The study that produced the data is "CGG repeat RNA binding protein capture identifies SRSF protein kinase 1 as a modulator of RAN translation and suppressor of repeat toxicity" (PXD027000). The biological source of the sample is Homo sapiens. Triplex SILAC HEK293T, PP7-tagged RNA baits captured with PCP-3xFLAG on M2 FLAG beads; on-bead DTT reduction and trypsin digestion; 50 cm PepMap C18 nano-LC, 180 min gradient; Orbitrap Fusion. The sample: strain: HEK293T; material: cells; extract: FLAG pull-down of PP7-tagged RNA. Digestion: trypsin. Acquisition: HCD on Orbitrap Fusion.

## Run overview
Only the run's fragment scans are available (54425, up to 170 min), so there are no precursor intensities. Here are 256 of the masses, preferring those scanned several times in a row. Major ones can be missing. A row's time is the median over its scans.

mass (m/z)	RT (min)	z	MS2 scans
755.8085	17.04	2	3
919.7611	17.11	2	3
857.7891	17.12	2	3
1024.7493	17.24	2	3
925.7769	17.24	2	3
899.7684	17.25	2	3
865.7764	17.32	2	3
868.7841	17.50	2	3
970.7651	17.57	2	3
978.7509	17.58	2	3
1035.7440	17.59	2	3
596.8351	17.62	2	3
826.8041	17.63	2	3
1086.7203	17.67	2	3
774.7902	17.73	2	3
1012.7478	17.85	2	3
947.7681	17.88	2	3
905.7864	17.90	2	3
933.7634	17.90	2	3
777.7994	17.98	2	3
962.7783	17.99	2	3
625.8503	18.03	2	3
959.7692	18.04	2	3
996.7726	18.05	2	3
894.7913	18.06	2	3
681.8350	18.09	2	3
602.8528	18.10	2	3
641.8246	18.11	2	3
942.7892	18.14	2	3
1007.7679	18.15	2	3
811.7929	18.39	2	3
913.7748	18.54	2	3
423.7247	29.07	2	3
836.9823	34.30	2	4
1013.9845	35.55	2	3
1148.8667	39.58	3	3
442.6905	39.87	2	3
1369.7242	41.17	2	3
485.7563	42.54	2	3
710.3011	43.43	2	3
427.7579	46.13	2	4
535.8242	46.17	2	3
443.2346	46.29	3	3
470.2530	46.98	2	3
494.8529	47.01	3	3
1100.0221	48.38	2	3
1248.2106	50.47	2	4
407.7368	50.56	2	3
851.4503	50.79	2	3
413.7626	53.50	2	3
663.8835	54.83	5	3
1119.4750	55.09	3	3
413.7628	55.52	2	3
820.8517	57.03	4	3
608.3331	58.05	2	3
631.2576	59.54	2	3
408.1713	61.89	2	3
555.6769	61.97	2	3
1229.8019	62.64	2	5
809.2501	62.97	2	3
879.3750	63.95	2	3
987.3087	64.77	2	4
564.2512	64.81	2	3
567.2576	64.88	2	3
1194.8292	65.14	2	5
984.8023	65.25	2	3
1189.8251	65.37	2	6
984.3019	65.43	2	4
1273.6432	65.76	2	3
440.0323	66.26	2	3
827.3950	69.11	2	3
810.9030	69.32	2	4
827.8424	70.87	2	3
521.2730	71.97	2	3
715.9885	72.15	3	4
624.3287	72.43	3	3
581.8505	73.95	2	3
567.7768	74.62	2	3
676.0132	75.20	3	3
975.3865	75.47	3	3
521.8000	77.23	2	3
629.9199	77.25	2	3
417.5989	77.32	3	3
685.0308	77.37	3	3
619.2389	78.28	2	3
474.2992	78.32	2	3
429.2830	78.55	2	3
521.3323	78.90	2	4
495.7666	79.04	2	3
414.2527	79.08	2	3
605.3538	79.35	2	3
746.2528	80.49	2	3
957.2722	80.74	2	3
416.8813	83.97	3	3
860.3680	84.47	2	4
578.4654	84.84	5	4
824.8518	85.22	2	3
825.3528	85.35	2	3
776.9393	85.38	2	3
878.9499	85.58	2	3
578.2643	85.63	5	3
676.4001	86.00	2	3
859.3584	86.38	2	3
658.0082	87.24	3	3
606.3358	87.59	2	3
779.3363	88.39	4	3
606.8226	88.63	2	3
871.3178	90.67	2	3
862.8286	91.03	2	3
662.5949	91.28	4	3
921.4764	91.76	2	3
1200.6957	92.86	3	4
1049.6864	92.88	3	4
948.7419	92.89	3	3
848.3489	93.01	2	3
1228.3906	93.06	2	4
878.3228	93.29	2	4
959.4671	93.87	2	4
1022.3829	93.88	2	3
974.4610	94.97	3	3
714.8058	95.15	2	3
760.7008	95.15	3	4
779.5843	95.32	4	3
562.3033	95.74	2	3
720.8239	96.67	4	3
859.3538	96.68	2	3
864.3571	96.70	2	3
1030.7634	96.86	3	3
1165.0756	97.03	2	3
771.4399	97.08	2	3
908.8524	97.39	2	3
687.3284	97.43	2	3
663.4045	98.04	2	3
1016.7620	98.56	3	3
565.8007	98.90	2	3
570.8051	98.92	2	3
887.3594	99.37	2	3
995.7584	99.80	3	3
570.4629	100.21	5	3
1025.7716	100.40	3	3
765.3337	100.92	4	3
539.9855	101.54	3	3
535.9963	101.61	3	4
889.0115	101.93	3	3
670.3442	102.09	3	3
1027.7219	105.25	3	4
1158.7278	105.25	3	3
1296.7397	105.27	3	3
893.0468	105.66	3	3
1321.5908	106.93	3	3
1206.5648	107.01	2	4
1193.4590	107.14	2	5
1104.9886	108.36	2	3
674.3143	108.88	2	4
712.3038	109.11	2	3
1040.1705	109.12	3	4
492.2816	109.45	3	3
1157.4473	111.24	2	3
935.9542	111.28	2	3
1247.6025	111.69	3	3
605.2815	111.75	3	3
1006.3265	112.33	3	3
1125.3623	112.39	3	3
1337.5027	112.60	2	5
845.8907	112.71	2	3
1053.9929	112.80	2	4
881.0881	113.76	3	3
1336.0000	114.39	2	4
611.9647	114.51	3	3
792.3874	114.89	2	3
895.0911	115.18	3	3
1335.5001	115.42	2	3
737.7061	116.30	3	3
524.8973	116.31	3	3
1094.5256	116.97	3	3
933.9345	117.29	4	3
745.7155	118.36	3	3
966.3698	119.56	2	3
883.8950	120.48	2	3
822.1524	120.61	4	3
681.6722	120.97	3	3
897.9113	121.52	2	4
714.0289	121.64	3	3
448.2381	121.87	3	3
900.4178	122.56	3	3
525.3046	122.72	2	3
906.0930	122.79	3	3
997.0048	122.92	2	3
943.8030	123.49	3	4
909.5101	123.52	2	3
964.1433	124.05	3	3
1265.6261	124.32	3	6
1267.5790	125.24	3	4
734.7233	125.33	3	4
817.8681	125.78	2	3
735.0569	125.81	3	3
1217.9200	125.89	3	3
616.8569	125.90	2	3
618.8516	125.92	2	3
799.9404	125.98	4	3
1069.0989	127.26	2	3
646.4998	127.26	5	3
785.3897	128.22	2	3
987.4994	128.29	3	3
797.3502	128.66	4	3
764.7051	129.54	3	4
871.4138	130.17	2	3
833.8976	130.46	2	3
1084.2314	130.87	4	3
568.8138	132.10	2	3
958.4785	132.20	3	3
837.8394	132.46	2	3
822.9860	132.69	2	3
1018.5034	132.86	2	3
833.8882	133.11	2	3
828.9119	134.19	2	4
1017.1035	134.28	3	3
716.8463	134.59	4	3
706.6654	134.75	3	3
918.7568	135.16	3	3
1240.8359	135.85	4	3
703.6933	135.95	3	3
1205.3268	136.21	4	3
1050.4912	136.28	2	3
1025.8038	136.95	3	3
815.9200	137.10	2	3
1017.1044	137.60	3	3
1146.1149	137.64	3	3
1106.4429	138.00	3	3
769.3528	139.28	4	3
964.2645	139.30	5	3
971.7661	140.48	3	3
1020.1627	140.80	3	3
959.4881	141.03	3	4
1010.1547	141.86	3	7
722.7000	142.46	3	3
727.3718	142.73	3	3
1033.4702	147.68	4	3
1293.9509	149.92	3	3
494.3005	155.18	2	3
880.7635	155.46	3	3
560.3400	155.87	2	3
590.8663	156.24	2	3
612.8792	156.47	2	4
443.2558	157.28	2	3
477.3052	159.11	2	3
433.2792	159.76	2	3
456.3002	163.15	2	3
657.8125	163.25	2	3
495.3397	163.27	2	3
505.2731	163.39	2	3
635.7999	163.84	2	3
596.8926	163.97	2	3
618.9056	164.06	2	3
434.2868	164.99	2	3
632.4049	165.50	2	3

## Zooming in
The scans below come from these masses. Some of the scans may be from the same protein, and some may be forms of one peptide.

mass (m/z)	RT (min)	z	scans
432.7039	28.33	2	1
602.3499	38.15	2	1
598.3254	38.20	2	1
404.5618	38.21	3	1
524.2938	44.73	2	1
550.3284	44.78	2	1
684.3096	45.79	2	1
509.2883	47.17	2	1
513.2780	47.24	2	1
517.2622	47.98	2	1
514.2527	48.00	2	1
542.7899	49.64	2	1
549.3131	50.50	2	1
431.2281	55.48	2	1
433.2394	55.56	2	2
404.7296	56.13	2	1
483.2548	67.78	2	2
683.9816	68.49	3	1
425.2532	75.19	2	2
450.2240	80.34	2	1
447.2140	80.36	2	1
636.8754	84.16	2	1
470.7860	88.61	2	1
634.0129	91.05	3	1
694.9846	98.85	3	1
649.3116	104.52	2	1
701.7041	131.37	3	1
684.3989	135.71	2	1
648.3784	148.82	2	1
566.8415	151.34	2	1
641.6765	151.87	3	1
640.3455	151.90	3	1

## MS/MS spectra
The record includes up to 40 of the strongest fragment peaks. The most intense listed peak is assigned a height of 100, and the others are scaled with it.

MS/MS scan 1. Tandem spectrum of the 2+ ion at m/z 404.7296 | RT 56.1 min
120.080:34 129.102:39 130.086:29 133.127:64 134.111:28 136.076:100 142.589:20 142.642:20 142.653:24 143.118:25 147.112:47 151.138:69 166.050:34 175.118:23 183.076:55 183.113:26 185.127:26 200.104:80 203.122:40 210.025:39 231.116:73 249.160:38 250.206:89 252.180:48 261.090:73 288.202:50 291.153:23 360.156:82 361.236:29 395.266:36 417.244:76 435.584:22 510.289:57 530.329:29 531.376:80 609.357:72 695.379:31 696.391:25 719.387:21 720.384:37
Annotation: y1 = 151.14; y2 = 250.21; y4 = 510.29; y5 = 609.36; b2 = 200.10; y1-H2O = 133.13; y1-NH3 = 134.11; y3-H2O = 361.24; y6-NH3 = 720.38; b2-NH3 = 183.08; internal-VME = 360.16
Assignment: AQVMEVK(+4) - firm

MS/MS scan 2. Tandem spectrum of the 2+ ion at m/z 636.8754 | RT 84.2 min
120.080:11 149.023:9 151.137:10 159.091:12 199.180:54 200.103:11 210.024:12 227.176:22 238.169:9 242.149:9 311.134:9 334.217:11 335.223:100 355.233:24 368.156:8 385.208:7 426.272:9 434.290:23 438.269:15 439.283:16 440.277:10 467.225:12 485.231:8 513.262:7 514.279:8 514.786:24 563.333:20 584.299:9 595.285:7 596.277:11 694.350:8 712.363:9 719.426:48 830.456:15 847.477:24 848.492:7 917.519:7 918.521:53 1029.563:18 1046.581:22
Annotation: y1 = 151.14; y2 = 238.17; y3 = 335.22; y4 = 434.29; y5 = 563.33; y7 = 719.43; y8 = 847.48; y9 = 918.52; y10 = 1046.58; b2 = 227.18; b3 = 355.23; b4 = 426.27; y8-NH3 = 830.46; y10-NH3 = 1029.56; y10-H2O 2+ = 514.79; a2 = 199.18; internal-QA = 200.10; internal-LQ = 242.15; internal-GVEV = 385.21
Assignment: LLQAQGVEVPSK(+4) - firm

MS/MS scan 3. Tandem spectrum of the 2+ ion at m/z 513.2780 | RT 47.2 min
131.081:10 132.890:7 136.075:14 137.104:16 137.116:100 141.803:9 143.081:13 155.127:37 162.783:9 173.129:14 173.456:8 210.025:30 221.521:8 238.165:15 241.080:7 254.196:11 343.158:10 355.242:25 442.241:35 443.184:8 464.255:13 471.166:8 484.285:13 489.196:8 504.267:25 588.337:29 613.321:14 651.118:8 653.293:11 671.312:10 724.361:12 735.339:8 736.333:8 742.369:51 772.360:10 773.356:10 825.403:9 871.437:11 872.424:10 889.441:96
Annotation: y1 = 155.13; y2 = 254.20; y3 = 355.24; y4 = 484.29; y5 = 613.32; y6 = 742.37; y7 = 889.44; b5 = 671.31; b6 = 772.36; b7 = 871.44; y1-H2O = 137.12; y6-H2O = 724.36; b5-H2O = 653.29; p-H2O 2+ = 504.27
Assignment: K(+8)FEEETVK(+8) - firm

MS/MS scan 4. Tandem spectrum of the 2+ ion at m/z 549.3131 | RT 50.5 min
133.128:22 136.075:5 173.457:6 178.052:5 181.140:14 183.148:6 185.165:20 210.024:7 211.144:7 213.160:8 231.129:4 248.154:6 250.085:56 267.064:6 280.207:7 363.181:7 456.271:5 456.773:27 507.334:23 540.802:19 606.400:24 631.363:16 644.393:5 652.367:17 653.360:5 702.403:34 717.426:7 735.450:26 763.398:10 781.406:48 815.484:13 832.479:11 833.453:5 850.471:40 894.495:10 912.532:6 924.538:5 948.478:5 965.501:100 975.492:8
Annotation: y1 = 181.14; y2 = 280.21; y4 = 507.33; y5 = 606.40; y6 = 735.45; y7 = 850.47; y8 = 965.50; b2 = 248.15; b3 = 363.18; y6-H2O = 717.43; y7-NH3 = 833.45; y8-NH3 = 948.48; b2-NH3 = 231.13; p-NH3 2+ = 540.80
Assignment: K(+4)DDEVQVVR(+6) - firm

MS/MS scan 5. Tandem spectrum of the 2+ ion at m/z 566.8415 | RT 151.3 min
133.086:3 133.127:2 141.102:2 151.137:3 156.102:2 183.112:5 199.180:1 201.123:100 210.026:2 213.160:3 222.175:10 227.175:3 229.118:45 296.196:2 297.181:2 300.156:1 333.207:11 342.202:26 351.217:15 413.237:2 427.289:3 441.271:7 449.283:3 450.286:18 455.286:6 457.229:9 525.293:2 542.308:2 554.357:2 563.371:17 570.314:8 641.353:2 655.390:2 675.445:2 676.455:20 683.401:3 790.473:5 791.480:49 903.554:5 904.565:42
Annotation: y1 = 151.14; y2 = 222.18; y3 = 351.22; y4 = 450.29; y5 = 563.37; y6 = 676.46; y7 = 791.48; y8 = 904.57; b2 = 229.12; b3 = 342.20; b4 = 457.23; b5 = 570.31; b6 = 683.40; y1-H2O = 133.13; y3-H2O = 333.21; a2 = 201.12; internal-LL-CO = 199.18; internal-LV = 213.16; internal-LL = 227.18; internal-VEA = 300.16; internal-LVEA = 413.24; internal-DLLV = 441.27; internal-LLDL = 455.29
Assignment: DLLDLLVEAK(+4) - firm

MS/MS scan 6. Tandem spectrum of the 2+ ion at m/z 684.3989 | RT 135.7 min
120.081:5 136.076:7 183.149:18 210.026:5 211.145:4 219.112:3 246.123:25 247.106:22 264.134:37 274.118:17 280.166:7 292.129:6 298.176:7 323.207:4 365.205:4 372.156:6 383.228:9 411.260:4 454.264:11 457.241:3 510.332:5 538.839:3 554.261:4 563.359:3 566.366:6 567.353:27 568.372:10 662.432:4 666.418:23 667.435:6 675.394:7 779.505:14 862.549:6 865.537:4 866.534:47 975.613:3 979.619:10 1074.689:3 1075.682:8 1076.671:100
Annotation: y3 = 383.23; y4 = 454.26; y5 = 567.35; y6 = 666.42; y7 = 779.51; y8 = 866.53; y9 = 979.62; y10 = 1076.67; y10 2+ = 538.84; b2 = 292.13; b2-H2O = 274.12; b3-NH3 = 372.16; a2 = 264.13; p-H2O 2+ = 675.39; internal-PI-CO = 183.15; internal-PI = 211.15; internal-PIS-H2O = 280.17; internal-PIS = 298.18; internal-PISL = 411.26; internal-PISLV = 510.33; immonium Y = 136.08
Assignment: QYPISLVLAPTR(+10) - firm

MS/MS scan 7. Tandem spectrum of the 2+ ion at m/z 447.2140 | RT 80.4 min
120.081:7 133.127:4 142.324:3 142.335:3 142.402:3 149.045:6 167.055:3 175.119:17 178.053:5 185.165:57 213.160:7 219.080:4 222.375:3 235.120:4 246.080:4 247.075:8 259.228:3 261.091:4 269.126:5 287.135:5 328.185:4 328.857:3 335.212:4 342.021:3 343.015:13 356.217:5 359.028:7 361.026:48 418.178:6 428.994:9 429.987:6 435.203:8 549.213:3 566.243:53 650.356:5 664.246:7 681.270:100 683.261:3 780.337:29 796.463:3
Annotation: y1 = 175.12; y3 = 435.20; y4 = 566.24; y5 = 681.27; y6 = 780.34; b2 = 213.16; b3 = 328.19; y2-NH3 = 287.14; y3-NH3 = 418.18; y4-NH3 = 549.21; y5-NH3 = 664.25; a2 = 185.17; internal-DM-CO = 219.08; internal-DM = 247.08; internal-ME = 261.09
Assignment: LVDMMER - firm

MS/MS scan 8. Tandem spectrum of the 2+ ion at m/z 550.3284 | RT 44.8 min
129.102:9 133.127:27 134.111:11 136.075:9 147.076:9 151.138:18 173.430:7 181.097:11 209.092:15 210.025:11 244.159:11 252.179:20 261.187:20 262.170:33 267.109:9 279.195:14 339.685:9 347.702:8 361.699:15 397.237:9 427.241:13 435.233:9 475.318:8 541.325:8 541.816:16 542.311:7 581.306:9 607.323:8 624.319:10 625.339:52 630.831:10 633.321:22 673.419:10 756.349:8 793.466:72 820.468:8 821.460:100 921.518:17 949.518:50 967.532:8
Annotation: y1 = 151.14; y2 = 279.20; y4 = 475.32; y6 = 673.42; b3 = 427.24; b5 = 625.34; b6 2+ = 361.70; b7 = 821.46; b8 = 949.52; y1-H2O = 133.13; y1-NH3 = 134.11; y2-H2O = 261.19; y2-NH3 = 262.17; b5-H2O = 607.32; a7 = 793.47; a8 = 921.52; p-H2O 2+ = 541.33; p-NH3 2+ = 541.82; immonium Y = 136.08
Assignment: YTR(+6)PTPVQK(+4) - firm

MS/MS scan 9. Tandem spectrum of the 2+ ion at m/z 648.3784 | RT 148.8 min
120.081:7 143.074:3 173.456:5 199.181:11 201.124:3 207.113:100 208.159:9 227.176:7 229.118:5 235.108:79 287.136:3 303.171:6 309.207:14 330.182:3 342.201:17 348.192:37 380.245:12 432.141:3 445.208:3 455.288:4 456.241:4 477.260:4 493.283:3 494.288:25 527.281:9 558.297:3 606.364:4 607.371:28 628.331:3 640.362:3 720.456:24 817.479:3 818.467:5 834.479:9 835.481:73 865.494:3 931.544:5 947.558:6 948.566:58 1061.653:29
Annotation: y2 = 208.16; y3 = 309.21; y4 = 380.25; y5 = 494.29; y6 = 607.37; y7 = 720.46; y8 = 835.48; y9 = 948.57; y10 = 1061.65; b2 = 235.11; b3 = 348.19; y5-NH3 = 477.26; y8-H2O = 817.48; y9-NH3 = 931.54; b3-H2O = 330.18; b5-H2O = 558.30; a2 = 207.11; internal-LL-CO = 199.18; internal-LD-CO = 201.12; internal-LL = 227.18; internal-LD = 229.12; internal-NAT = 287.14; internal-LLD = 342.20; internal-LLDL = 455.29; immonium F = 120.08
Assignment: SFLLDLLNATGK(+4) - firm

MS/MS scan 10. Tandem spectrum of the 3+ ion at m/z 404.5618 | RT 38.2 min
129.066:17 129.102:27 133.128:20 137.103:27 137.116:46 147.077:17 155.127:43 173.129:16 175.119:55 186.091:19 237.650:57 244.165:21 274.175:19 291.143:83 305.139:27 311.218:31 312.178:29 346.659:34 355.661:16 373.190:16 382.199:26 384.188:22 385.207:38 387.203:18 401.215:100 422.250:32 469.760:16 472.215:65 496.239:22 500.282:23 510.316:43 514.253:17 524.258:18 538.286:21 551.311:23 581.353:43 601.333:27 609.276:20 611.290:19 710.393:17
Annotation: y1 = 155.13; y3 = 311.22; y5 = 510.32; y6 = 581.35; y7 = 710.39; y9 2+ = 469.76; b2 = 274.18; b7 2+ = 387.20; y1-H2O = 137.12; y4-NH3 = 422.25; b3-H2O = 385.21
Assignment: HK(+8)EVEAAQGVK(+8) - firm

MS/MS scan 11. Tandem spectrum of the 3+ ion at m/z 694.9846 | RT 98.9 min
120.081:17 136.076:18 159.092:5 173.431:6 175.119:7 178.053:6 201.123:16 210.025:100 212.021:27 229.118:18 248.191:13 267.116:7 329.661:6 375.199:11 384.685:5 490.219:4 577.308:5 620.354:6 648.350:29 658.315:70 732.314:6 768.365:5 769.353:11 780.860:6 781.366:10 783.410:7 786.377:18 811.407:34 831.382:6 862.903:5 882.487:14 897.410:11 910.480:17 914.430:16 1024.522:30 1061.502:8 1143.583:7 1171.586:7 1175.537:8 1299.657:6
Annotation: y2 = 248.19; y14 2+ = 780.86; b2 = 229.12; a2 = 201.12; immonium F = 120.08; immonium Y = 136.08; y14 2+ 13C = 781.37
Assignment: VEMYSGSDDDDDFNK(+4)LPK(+4) - tentative

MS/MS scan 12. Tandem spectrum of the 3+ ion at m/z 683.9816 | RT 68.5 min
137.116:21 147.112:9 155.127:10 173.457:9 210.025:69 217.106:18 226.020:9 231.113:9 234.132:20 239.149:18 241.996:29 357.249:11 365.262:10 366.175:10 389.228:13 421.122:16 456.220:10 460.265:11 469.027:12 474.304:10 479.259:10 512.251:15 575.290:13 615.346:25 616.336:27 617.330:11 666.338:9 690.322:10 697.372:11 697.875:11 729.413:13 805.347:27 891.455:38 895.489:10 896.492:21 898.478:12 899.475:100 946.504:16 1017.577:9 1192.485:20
Annotation: y1 = 155.13; y3 = 389.23; y4 = 460.27; y5 = 575.29; y6 = 690.32; y7 = 805.35; y11 = 1192.49; b6 = 616.34; b7 = 729.41; y1-H2O = 137.12; b2-NH3 = 234.13; internal-PGPN = 366.18; internal-PGPNI = 479.26
Assignment: NK(+8)PGPNIESGNEDDDASFK(+8) - firm

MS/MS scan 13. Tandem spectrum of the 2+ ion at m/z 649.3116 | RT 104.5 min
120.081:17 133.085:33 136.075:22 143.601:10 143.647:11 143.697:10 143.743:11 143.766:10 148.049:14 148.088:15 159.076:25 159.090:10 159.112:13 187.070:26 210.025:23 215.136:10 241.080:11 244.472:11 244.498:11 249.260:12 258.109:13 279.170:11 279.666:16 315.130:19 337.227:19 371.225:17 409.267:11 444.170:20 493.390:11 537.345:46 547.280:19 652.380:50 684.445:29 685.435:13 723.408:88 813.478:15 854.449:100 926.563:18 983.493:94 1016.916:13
Annotation: y3 = 337.23; y5 = 537.35; y6 = 652.38; y7 = 723.41; y8 = 854.45; y9 = 983.49; b2 = 187.07; b3 = 315.13; b4 = 444.17; y10-H2O 2+ = 547.28; a2 = 159.08; internal-QE = 258.11
Assignment: DAQEMADSLGVR(+6) - firm

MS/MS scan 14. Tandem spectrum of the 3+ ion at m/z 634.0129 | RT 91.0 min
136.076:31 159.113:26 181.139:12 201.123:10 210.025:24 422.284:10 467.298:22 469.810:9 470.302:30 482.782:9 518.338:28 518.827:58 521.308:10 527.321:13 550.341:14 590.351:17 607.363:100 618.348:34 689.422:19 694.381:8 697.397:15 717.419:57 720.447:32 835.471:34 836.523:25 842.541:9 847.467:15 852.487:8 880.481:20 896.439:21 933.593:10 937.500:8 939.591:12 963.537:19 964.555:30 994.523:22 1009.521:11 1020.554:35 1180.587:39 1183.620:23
Annotation: y1 = 181.14; y3 = 422.28; y4 = 550.34; y5 = 607.36; y6 = 720.45; y7 = 835.47; y9 = 963.54; y10 = 1020.55; y11 = 1183.62; b5 = 618.35; b6 = 717.42; b7 = 880.48; b8 = 937.50; b9 = 994.52; b11 = 1180.59; a5 = 590.35; a6 = 689.42; a7 = 852.49; immonium Y = 136.08
Assignment: VR(+6)PC(cam)VVYGGADIGQQIR(+6) - firm

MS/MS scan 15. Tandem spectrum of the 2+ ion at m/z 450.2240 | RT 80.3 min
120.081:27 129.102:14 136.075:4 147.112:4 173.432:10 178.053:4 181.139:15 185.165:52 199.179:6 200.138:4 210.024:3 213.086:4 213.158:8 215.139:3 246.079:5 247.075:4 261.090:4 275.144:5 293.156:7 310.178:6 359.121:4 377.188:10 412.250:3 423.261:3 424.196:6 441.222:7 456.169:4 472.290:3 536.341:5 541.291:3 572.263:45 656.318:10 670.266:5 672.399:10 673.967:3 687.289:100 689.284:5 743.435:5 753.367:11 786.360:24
Compared with scan 7, the neutral mass is about 6.02 Da heavier. Shared peaks include scan 7's b2. Shifted by that mass: that scan's y1 to 181.14, y3 to 441.22, y4 to 572.26, y5 to 687.29, y6 to 786.36.
Annotation: y1 = 181.14; y2 = 310.18; y3 = 441.22; y4 = 572.26; y5 = 687.29; y6 = 786.36; b2 = 213.16; y2-NH3 = 293.16; y3-NH3 = 424.20; y5-NH3 = 670.27; a2 = 185.17; internal-DM = 247.08; internal-ME = 261.09
Assignment: LVDMMER(+6) - firm

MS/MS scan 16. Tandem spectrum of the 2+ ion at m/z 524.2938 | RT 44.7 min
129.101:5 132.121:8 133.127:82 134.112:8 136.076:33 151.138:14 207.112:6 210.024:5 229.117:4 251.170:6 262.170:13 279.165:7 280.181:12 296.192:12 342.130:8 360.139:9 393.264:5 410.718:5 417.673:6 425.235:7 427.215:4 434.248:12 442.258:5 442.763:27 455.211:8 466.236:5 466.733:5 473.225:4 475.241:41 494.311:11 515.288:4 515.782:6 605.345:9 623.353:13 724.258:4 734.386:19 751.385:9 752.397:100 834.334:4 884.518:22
Annotation: y1 = 151.14; y2 = 280.18; y3 = 393.26; y4 = 494.31; y5 = 623.35; y6 = 752.40; y7 = 884.52; y7 2+ = 442.76; b2 = 296.19; b3 = 425.24; y1-H2O = 133.13; y1-NH3 = 134.11; y2-H2O = 262.17; y5-H2O = 605.35; y6-H2O = 734.39; y7-NH3 2+ = 434.25; b2-NH3 = 279.17; b6-NH3 = 751.39; p-H2O 2+ = 515.29; p-NH3 2+ = 515.78; internal-EET-H2O = 342.13; internal-EET = 360.14; internal-EETI = 473.23; immonium Y = 136.08
Assignment: YK(+4)EETIEK(+4) - firm

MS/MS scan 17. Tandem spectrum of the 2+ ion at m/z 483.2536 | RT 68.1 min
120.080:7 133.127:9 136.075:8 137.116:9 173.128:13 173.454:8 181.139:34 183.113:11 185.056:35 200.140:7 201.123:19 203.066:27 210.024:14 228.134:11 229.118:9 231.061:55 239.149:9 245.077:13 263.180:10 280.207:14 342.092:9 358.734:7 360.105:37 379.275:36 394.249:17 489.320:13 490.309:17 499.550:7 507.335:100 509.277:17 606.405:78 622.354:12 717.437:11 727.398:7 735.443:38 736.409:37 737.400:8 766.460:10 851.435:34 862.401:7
Compared with scan 4, this peptide measures about 132.12 Da lighter. The peaks in common include scan 4's y1, y2, y4, y5 and y6. Moved by the same mass: scan 4's b3 to 231.06 (b2 here).
Annotation: y1 = 181.14; y2 = 280.21; y3 = 379.28; y4 = 507.34; y5 = 606.41; y6 = 735.44; b2 = 231.06; b3 = 360.11; y2-NH3 = 263.18; y4-NH3 = 490.31; y6-H2O = 717.44; b3-H2O = 342.09; a2 = 203.07; internal-VQ-CO = 200.14; internal-EV-CO = 201.12; internal-VQ = 228.13; internal-EV = 229.12; internal-DE = 245.08
Assignment: DDEVQVVR(+6) - firm

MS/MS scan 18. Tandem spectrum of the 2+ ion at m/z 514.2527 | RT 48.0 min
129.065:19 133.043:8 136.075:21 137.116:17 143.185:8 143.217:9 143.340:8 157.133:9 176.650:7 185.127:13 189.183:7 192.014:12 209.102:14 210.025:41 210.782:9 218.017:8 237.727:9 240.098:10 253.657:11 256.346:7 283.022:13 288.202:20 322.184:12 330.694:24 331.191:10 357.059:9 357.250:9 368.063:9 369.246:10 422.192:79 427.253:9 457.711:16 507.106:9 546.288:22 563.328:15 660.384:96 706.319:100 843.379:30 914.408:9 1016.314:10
Annotation: y2 = 288.20; y4 = 546.29; y5 = 706.32; y6 = 843.38; y6 2+ = 422.19; y7 = 914.41; y7 2+ = 457.71; b2 = 185.13; b3 = 322.18; a2 = 157.13; internal-AH = 209.10; immonium C(cam) = 133.04
Assignment: LAHC(cam)EELR - firm

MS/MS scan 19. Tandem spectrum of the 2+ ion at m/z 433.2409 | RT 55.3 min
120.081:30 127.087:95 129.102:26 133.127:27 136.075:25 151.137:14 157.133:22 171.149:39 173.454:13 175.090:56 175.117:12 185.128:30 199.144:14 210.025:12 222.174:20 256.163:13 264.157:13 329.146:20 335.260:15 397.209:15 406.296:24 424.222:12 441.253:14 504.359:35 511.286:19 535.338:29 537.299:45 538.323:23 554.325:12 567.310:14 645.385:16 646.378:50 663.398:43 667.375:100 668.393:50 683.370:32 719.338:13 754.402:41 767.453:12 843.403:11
Annotation: y1 = 151.14; y2 = 222.17; y3 = 335.26; y4 = 406.30; y5 = 535.34; y6 = 663.40; y1-H2O = 133.13; y6-H2O = 645.39; y6-NH3 = 646.38; a2 = 175.09; internal-ALA = 256.16; internal-QEA = 329.15
Assignment: AMQEALAK(+4) - firm

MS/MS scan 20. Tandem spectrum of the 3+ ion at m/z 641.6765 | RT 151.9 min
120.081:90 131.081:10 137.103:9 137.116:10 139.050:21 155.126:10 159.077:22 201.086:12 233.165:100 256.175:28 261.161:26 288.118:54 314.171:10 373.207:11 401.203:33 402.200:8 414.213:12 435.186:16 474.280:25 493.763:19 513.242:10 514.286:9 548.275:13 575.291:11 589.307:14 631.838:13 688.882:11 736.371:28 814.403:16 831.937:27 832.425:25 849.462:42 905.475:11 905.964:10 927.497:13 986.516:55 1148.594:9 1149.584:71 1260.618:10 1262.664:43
Annotation: y1 = 155.13; y2 = 256.18; y4 = 474.28; y5 = 589.31; y6 = 736.37; y7 = 849.46; y8 = 986.52; y8 2+ = 493.76; y9 = 1149.58; y9 2+ = 575.29; y10 = 1262.66; y10 2+ = 631.84; y14 2+ = 831.94; y15 2+ = 905.48; b2 = 261.16; b5 = 548.28; y1-H2O = 137.12; y7-NH3 = 832.43; a2 = 233.17; internal-SA-CO = 131.08; internal-SA = 159.08; internal-AE = 201.09; internal-SAE = 288.12; internal-AEI = 314.17; internal-SAEI = 401.20; internal-IYH = 414.21; internal-FSAE = 435.19; immonium F = 120.08
Assignment: IFSAEIIYHLFDAFTK(+8) - firm

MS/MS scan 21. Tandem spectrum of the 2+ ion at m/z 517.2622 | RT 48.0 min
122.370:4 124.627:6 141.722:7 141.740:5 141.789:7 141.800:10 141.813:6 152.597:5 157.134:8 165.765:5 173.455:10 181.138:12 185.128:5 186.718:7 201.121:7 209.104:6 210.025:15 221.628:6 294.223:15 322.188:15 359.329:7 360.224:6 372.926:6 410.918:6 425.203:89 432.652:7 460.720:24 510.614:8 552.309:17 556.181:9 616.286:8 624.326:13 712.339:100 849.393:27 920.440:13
Relative to scan 18, the neutral mass is about 6.02 Da heavier. Recurring here: that scan's b2 and b3. Moved by the same mass, divided by the ion's charge: that scan's y2 to 294.22, y4 to 552.31, y5 to 712.34, y6 to 849.39, y6 2+ to 425.20.
Annotation: y1 = 181.14; y2 = 294.22; y4 = 552.31; y5 = 712.34; y6 = 849.39; y6 2+ = 425.20; y7 = 920.44; y7 2+ = 460.72; b2 = 185.13; b3 = 322.19; a2 = 157.13; internal-AH = 209.10; internal-HC(cam)EE = 556.18
Assignment: LAHC(cam)EELR(+6) - firm

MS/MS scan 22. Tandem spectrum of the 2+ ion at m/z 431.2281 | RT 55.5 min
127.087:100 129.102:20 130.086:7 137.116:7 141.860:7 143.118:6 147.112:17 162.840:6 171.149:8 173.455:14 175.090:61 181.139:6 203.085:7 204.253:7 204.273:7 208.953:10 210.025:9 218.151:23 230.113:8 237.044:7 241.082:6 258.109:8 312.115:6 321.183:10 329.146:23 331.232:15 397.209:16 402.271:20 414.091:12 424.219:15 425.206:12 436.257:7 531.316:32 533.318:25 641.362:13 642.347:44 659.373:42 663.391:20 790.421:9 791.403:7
Compared with scan 19, this peptide measures about 4.03 Da lighter. Shifted by that mass: scan 19's y1 to 147.11, y2 to 218.15, y3 to 331.23, y4 to 402.27, y5 to 531.32.
Annotation: y1 = 147.11; y2 = 218.15; y3 = 331.23; y4 = 402.27; y5 = 531.32; y6 = 659.37; y7 = 790.42; b2 = 203.09; y1-H2O = 129.10; y1-NH3 = 130.09; y6-H2O = 641.36; y6-NH3 = 642.35; y6-H2O 2+ = 321.18; a2 = 175.09; internal-QE-CO = 230.11; internal-QE = 258.11; internal-QEA = 329.15
Assignment: AMQEALAK - firm

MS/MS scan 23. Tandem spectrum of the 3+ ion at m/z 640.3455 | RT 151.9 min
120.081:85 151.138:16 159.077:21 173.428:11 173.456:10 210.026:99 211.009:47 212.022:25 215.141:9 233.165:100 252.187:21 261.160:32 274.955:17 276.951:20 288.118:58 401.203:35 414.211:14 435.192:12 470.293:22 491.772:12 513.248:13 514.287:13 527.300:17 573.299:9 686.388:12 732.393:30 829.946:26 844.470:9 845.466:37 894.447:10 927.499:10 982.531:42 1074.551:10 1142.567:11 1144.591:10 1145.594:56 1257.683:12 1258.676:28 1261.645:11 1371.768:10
Compared with scan 20, the neutral mass is about 3.99 Da lighter. The peaks in common include that scan's b2. Moved by the same mass: scan 20's y1 to 151.14, y2 to 252.19, y4 to 470.29, y6 to 732.39, y7 to 845.47.
Annotation: y1 = 151.14; y2 = 252.19; y4 = 470.29; y6 = 732.39; y7 = 845.47; y8 = 982.53; y8 2+ = 491.77; y9 = 1145.59; y9 2+ = 573.30; y10 = 1258.68; y11 = 1371.77; y11 2+ = 686.39; y14 2+ = 829.95; b2 = 261.16; b9 = 1074.55; a2 = 233.17; internal-SA = 159.08; internal-SAE = 288.12; internal-SAEI = 401.20; internal-IYH = 414.21; internal-HLFD = 513.25; internal-IIYH = 527.30; immonium F = 120.08
Assignment: IFSAEIIYHLFDAFTK(+4) - firm

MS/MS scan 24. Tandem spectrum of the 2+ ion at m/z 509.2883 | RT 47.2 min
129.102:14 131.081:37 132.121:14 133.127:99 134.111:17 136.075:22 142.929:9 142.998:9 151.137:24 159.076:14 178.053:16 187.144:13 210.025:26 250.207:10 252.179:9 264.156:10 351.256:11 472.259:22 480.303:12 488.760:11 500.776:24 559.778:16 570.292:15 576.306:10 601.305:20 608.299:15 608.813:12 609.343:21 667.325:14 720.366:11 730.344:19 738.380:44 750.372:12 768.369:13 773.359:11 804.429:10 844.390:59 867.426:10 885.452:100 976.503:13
Annotation: y1 = 151.14; y2 = 250.21; y3 = 351.26; y4 = 480.30; y5 = 609.34; y6 = 738.38; y7 = 885.45; b5 = 667.33; b6 = 768.37; b7 = 867.43; y1-H2O = 133.13; y1-NH3 = 134.11; y6-H2O = 720.37; b6-H2O = 750.37; p-NH3 2+ = 500.78
Assignment: K(+4)FEEETVK(+4) - firm

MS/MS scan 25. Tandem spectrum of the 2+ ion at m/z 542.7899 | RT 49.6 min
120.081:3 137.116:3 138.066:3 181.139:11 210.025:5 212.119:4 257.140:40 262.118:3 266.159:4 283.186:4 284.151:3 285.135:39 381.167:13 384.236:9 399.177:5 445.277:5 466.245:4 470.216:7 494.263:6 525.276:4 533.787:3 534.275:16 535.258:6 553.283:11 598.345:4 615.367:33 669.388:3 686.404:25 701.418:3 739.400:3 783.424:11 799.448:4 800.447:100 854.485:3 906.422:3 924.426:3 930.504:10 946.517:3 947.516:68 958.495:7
Annotation: y1 = 181.14; y5 = 615.37; y6 = 686.40; y7 = 800.45; y8 = 947.52; b2 = 285.14; b3 = 399.18; b4 = 470.22; y5-NH3 = 598.35; y7-NH3 = 783.42; b3-H2O = 381.17; a2 = 257.14; p-H2O 2+ = 533.79; p-NH3 2+ = 534.28; internal-FN = 262.12; immonium F = 120.08
Assignment: HFNAPSHIR(+6) - firm

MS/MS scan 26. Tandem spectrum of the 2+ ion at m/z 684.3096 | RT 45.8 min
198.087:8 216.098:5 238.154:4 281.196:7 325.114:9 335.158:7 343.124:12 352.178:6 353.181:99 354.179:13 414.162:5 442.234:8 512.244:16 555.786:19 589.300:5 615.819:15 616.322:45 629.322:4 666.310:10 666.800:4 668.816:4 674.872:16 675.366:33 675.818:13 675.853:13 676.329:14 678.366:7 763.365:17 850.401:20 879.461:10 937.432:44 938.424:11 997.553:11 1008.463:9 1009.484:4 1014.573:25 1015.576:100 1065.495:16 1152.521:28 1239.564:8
Annotation: y4 = 442.23; y5 = 589.30; y6 = 676.33; y7 = 763.37; y8 = 850.40; y9 = 937.43; y10 = 1008.46; y11 = 1065.50; y12 = 1152.52; y13 = 1239.56; b2 = 216.10; b2-H2O = 198.09; b4-NH3 = 343.12; b5-NH3 = 414.16
Assignment: QSSGASSSSFSSSR(+6) - firm

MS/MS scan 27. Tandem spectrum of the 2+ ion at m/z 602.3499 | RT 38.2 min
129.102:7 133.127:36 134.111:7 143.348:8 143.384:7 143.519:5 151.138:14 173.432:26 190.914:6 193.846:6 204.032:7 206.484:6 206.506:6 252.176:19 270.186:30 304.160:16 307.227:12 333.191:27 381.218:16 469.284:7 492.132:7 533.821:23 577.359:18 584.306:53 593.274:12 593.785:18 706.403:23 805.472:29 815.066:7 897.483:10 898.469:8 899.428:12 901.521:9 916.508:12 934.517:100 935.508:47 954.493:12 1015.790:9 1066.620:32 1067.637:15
Annotation: y1 = 151.14; y3 = 307.23; y6 = 577.36; y7 = 706.40; y8 = 805.47; y9 = 934.52; y10 2+ = 533.82; b2 = 270.19; b9 = 954.49; y1-H2O = 133.13; y1-NH3 = 134.11; y9-H2O = 916.51; b2-H2O = 252.18; b3-H2O = 381.22
Assignment: HK(+4)EVEAAQGVK(+4) - firm

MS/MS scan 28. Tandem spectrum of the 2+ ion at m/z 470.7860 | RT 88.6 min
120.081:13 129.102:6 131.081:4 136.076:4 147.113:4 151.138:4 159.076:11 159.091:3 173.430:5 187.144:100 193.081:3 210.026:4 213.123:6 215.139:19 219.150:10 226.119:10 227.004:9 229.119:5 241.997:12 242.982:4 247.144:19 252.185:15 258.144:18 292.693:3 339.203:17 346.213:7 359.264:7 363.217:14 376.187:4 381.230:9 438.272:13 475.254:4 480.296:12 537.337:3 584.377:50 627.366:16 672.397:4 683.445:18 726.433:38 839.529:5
Annotation: y1 = 151.14; y2 = 252.19; y3 = 381.23; y4 = 480.30; y5 = 627.37; y6 = 726.43; b2 = 215.14; y3-H2O = 363.22; a2 = 187.14; internal-VF-CO = 219.15; internal-VE = 229.12; internal-VF = 247.14; internal-VFV = 346.21; internal-FVE = 376.19; internal-VFVE = 475.25; immonium F = 120.08
Assignment: TIVFVETK(+4) - tentative or TLVFVETK(+4) - tentative
I/L variants: identical fragment masses.

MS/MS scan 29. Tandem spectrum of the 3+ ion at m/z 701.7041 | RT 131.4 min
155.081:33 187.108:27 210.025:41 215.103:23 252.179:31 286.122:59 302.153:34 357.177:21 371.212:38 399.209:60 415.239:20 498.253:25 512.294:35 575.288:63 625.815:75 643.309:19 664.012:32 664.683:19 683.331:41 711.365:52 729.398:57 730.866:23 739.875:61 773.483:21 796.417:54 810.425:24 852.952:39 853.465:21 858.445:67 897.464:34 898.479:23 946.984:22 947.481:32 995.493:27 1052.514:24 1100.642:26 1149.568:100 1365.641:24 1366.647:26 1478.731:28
Annotation: y6 = 729.40; y7 = 858.45; y8 = 995.49; y8 2+ = 498.25; y9 = 1052.51; y10 = 1149.57; y10 2+ = 575.29; y11 2+ = 625.82; y12 = 1365.64; y12 2+ = 683.33; y13 = 1478.73; y13 2+ = 739.88; y14 2+ = 796.42; y15 2+ = 852.95; y17 2+ = 946.98; y18 3+ = 664.01; b4 = 399.21; b5 = 512.29; y13-H2O 2+ = 730.87; a4 = 371.21; internal-PG = 155.08; internal-PGM = 286.12; internal-GML = 302.15; internal-GMLI = 415.24; y17 2+ 13C = 947.48; y12 13C = 1366.65
Assignment: IPGMLIIDTPGHESFSNLR(+6) - firm

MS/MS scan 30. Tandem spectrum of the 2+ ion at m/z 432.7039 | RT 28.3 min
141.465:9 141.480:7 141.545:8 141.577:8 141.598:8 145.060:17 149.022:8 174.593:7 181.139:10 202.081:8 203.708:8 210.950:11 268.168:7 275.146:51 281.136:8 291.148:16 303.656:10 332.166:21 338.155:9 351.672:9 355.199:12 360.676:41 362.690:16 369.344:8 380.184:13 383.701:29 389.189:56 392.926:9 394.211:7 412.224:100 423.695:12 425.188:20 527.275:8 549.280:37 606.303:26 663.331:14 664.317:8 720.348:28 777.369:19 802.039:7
Annotation: y1 = 181.14; y2 = 268.17; y3 = 355.20; y4 = 412.22; y5 = 549.28; y5 2+ = 275.15; y6 = 606.30; y6 2+ = 303.66; y7 = 663.33; y7 2+ = 332.17; y8 = 720.35; y8 2+ = 360.68; y9 = 777.37; y9 2+ = 389.19; b2 = 145.06; b3 = 202.08; y4-H2O = 394.21; y8-H2O 2+ = 351.67; y9-H2O 2+ = 380.18; p-H2O 2+ = 423.70
Assignment: SGGGGHGSSR(+6) - firm

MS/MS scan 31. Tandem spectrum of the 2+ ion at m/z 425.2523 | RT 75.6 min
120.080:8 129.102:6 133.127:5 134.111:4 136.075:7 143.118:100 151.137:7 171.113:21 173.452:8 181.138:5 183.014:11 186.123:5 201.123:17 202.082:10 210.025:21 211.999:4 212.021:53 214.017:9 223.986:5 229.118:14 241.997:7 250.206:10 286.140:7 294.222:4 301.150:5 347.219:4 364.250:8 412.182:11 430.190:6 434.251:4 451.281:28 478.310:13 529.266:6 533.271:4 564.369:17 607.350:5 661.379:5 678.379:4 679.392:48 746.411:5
Annotation: y1 = 151.14; y2 = 250.21; y3 = 364.25; y4 = 451.28; y5 = 564.37; y6 = 679.39; b2 = 171.11; b3 = 286.14; y1-H2O = 133.13; y1-NH3 = 134.11; y3-NH3 = 347.22; y4-NH3 = 434.25; y6-H2O = 661.38; a2 = 143.12; internal-IS = 201.12; internal-SN = 202.08; internal-LD = 229.12; internal-SNV = 301.15; internal-DISN = 430.19
Assignment: GLDISNVK(+4) - firm

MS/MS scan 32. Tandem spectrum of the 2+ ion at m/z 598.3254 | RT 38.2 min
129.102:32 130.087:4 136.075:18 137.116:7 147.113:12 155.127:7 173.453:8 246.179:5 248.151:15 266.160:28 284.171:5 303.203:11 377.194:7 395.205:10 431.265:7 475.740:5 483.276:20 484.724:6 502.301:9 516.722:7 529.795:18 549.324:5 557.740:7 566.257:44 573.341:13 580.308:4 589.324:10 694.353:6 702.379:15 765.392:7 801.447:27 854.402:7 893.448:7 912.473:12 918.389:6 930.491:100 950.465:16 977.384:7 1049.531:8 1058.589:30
Annotation: y1 = 147.11; y2 = 246.18; y3 = 303.20; y4 = 431.27; y5 = 502.30; y6 = 573.34; y7 = 702.38; y8 = 801.45; y9 = 930.49; y10 = 1058.59; y10 2+ = 529.80; b2 = 266.16; b3 = 395.21; b6 = 694.35; b7 = 765.39; b8 = 893.45; b9 = 950.47; b9 2+ = 475.74; b10 = 1049.53; y1-H2O = 129.10; y1-NH3 = 130.09; y9-H2O = 912.47; b2-H2O = 248.15; b3-H2O = 377.19; p-H2O 2+ = 589.32
Assignment: HKEVEAAQGVK - firm

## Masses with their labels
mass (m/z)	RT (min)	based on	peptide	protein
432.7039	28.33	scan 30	SGGGGHGSSR(+6)	DDX3X
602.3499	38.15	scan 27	HK(+4)EVEAAQGVK(+4)	EIF5B
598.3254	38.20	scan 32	HKEVEAAQGVK	EIF5B
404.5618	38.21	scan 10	HK(+8)EVEAAQGVK(+8)	EIF5B
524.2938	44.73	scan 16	YK(+4)EETIEK(+4)	RPL26
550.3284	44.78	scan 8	YTR(+6)PTPVQK(+4)	DDX3X (or a close relative)
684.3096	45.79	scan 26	QSSGASSSSFSSSR(+6)	DDX3X
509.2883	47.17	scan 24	K(+4)FEEETVK(+4)	EIF5B
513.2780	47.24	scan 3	K(+8)FEEETVK(+8)	EIF5B
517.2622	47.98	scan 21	LAHC(cam)EELR(+6)	EIF5B
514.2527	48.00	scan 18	LAHC(cam)EELR	EIF5B
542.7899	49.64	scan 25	HFNAPSHIR(+6)	RPL26
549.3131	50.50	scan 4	K(+4)DDEVQVVR(+6)	RPL26 (or a close relative)
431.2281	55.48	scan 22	AMQEALAK	EIF5B
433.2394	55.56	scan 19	AMQEALAK(+4)	EIF5B
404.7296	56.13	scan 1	AQVMEVK(+4)	EIF5B
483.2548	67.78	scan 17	DDEVQVVR(+6)	RPL26 (or a close relative)
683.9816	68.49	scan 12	NK(+8)PGPNIESGNEDDDASFK(+8)	EIF5B
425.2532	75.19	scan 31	GLDISNVK(+4)	DDX3X
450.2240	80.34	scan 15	LVDMMER(+6)	DDX3X (or a close relative)
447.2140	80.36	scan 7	LVDMMER	DDX3X (or a close relative)
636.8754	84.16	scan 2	LLQAQGVEVPSK(+4)	EIF5B
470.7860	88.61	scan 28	TIVFVETK(+4) (I or L uncertain)	DDX3X (or a close relative)
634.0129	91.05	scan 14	VR(+6)PC(cam)VVYGGADIGQQIR(+6)	DDX3X (or a close relative)
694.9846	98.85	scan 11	VEMYSGSDDDDDFNK(+4)LPK(+4) (only a guess)	EIF5B, if the peptide is right
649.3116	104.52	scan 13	DAQEMADSLGVR(+6)	EIF5B
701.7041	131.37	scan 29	IPGMLIIDTPGHESFSNLR(+6)	EIF5B
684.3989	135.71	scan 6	QYPISLVLAPTR(+10)	DDX3X (or a close relative)
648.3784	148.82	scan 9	SFLLDLLNATGK(+4)	DDX3X
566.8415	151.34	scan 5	DLLDLLVEAK(+4)	DDX3X (or a close relative)
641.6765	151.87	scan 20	IFSAEIIYHLFDAFTK(+8)	EIF5B
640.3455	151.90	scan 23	IFSAEIIYHLFDAFTK(+4)	EIF5B

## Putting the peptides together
- Scans 1, 2, 3, 10, 12, 13, 18, 19, 20, 21, 22, 23, 24, 27, 29 and 32: 10 peptides of Eukaryotic translation initiation factor 5B (EIF5B, O60841). These scans cover residues 206-224, 275-282, 343-350, 425-436, 695-713, 850-864, 922-932 and 1044-1071 of its 1220 residues. Scan 11 may belong here too.
- Scans 4, 16, 17 and 25: 4 peptides of Large ribosomal subunit protein uL24 (RPL26, P61254). These scans cover residues 18-26, 51-59 and 135-142 of its 145 residues. 2 of the peptides could also come from a close relative.
- Scans 5, 6, 7, 8, 9, 14, 15, 26, 28, 30 and 31: 10 peptides of ATP-dependent RNA helicase DDX3X (DDX3X, O00571). These scans cover residues 200-208, 265-276, 295-311, 327-333, 429-440, 444-451, 504-511, 555-564, 604-617 and 623-632 of its 662 residues. 6 of the peptides could also come from a close relative.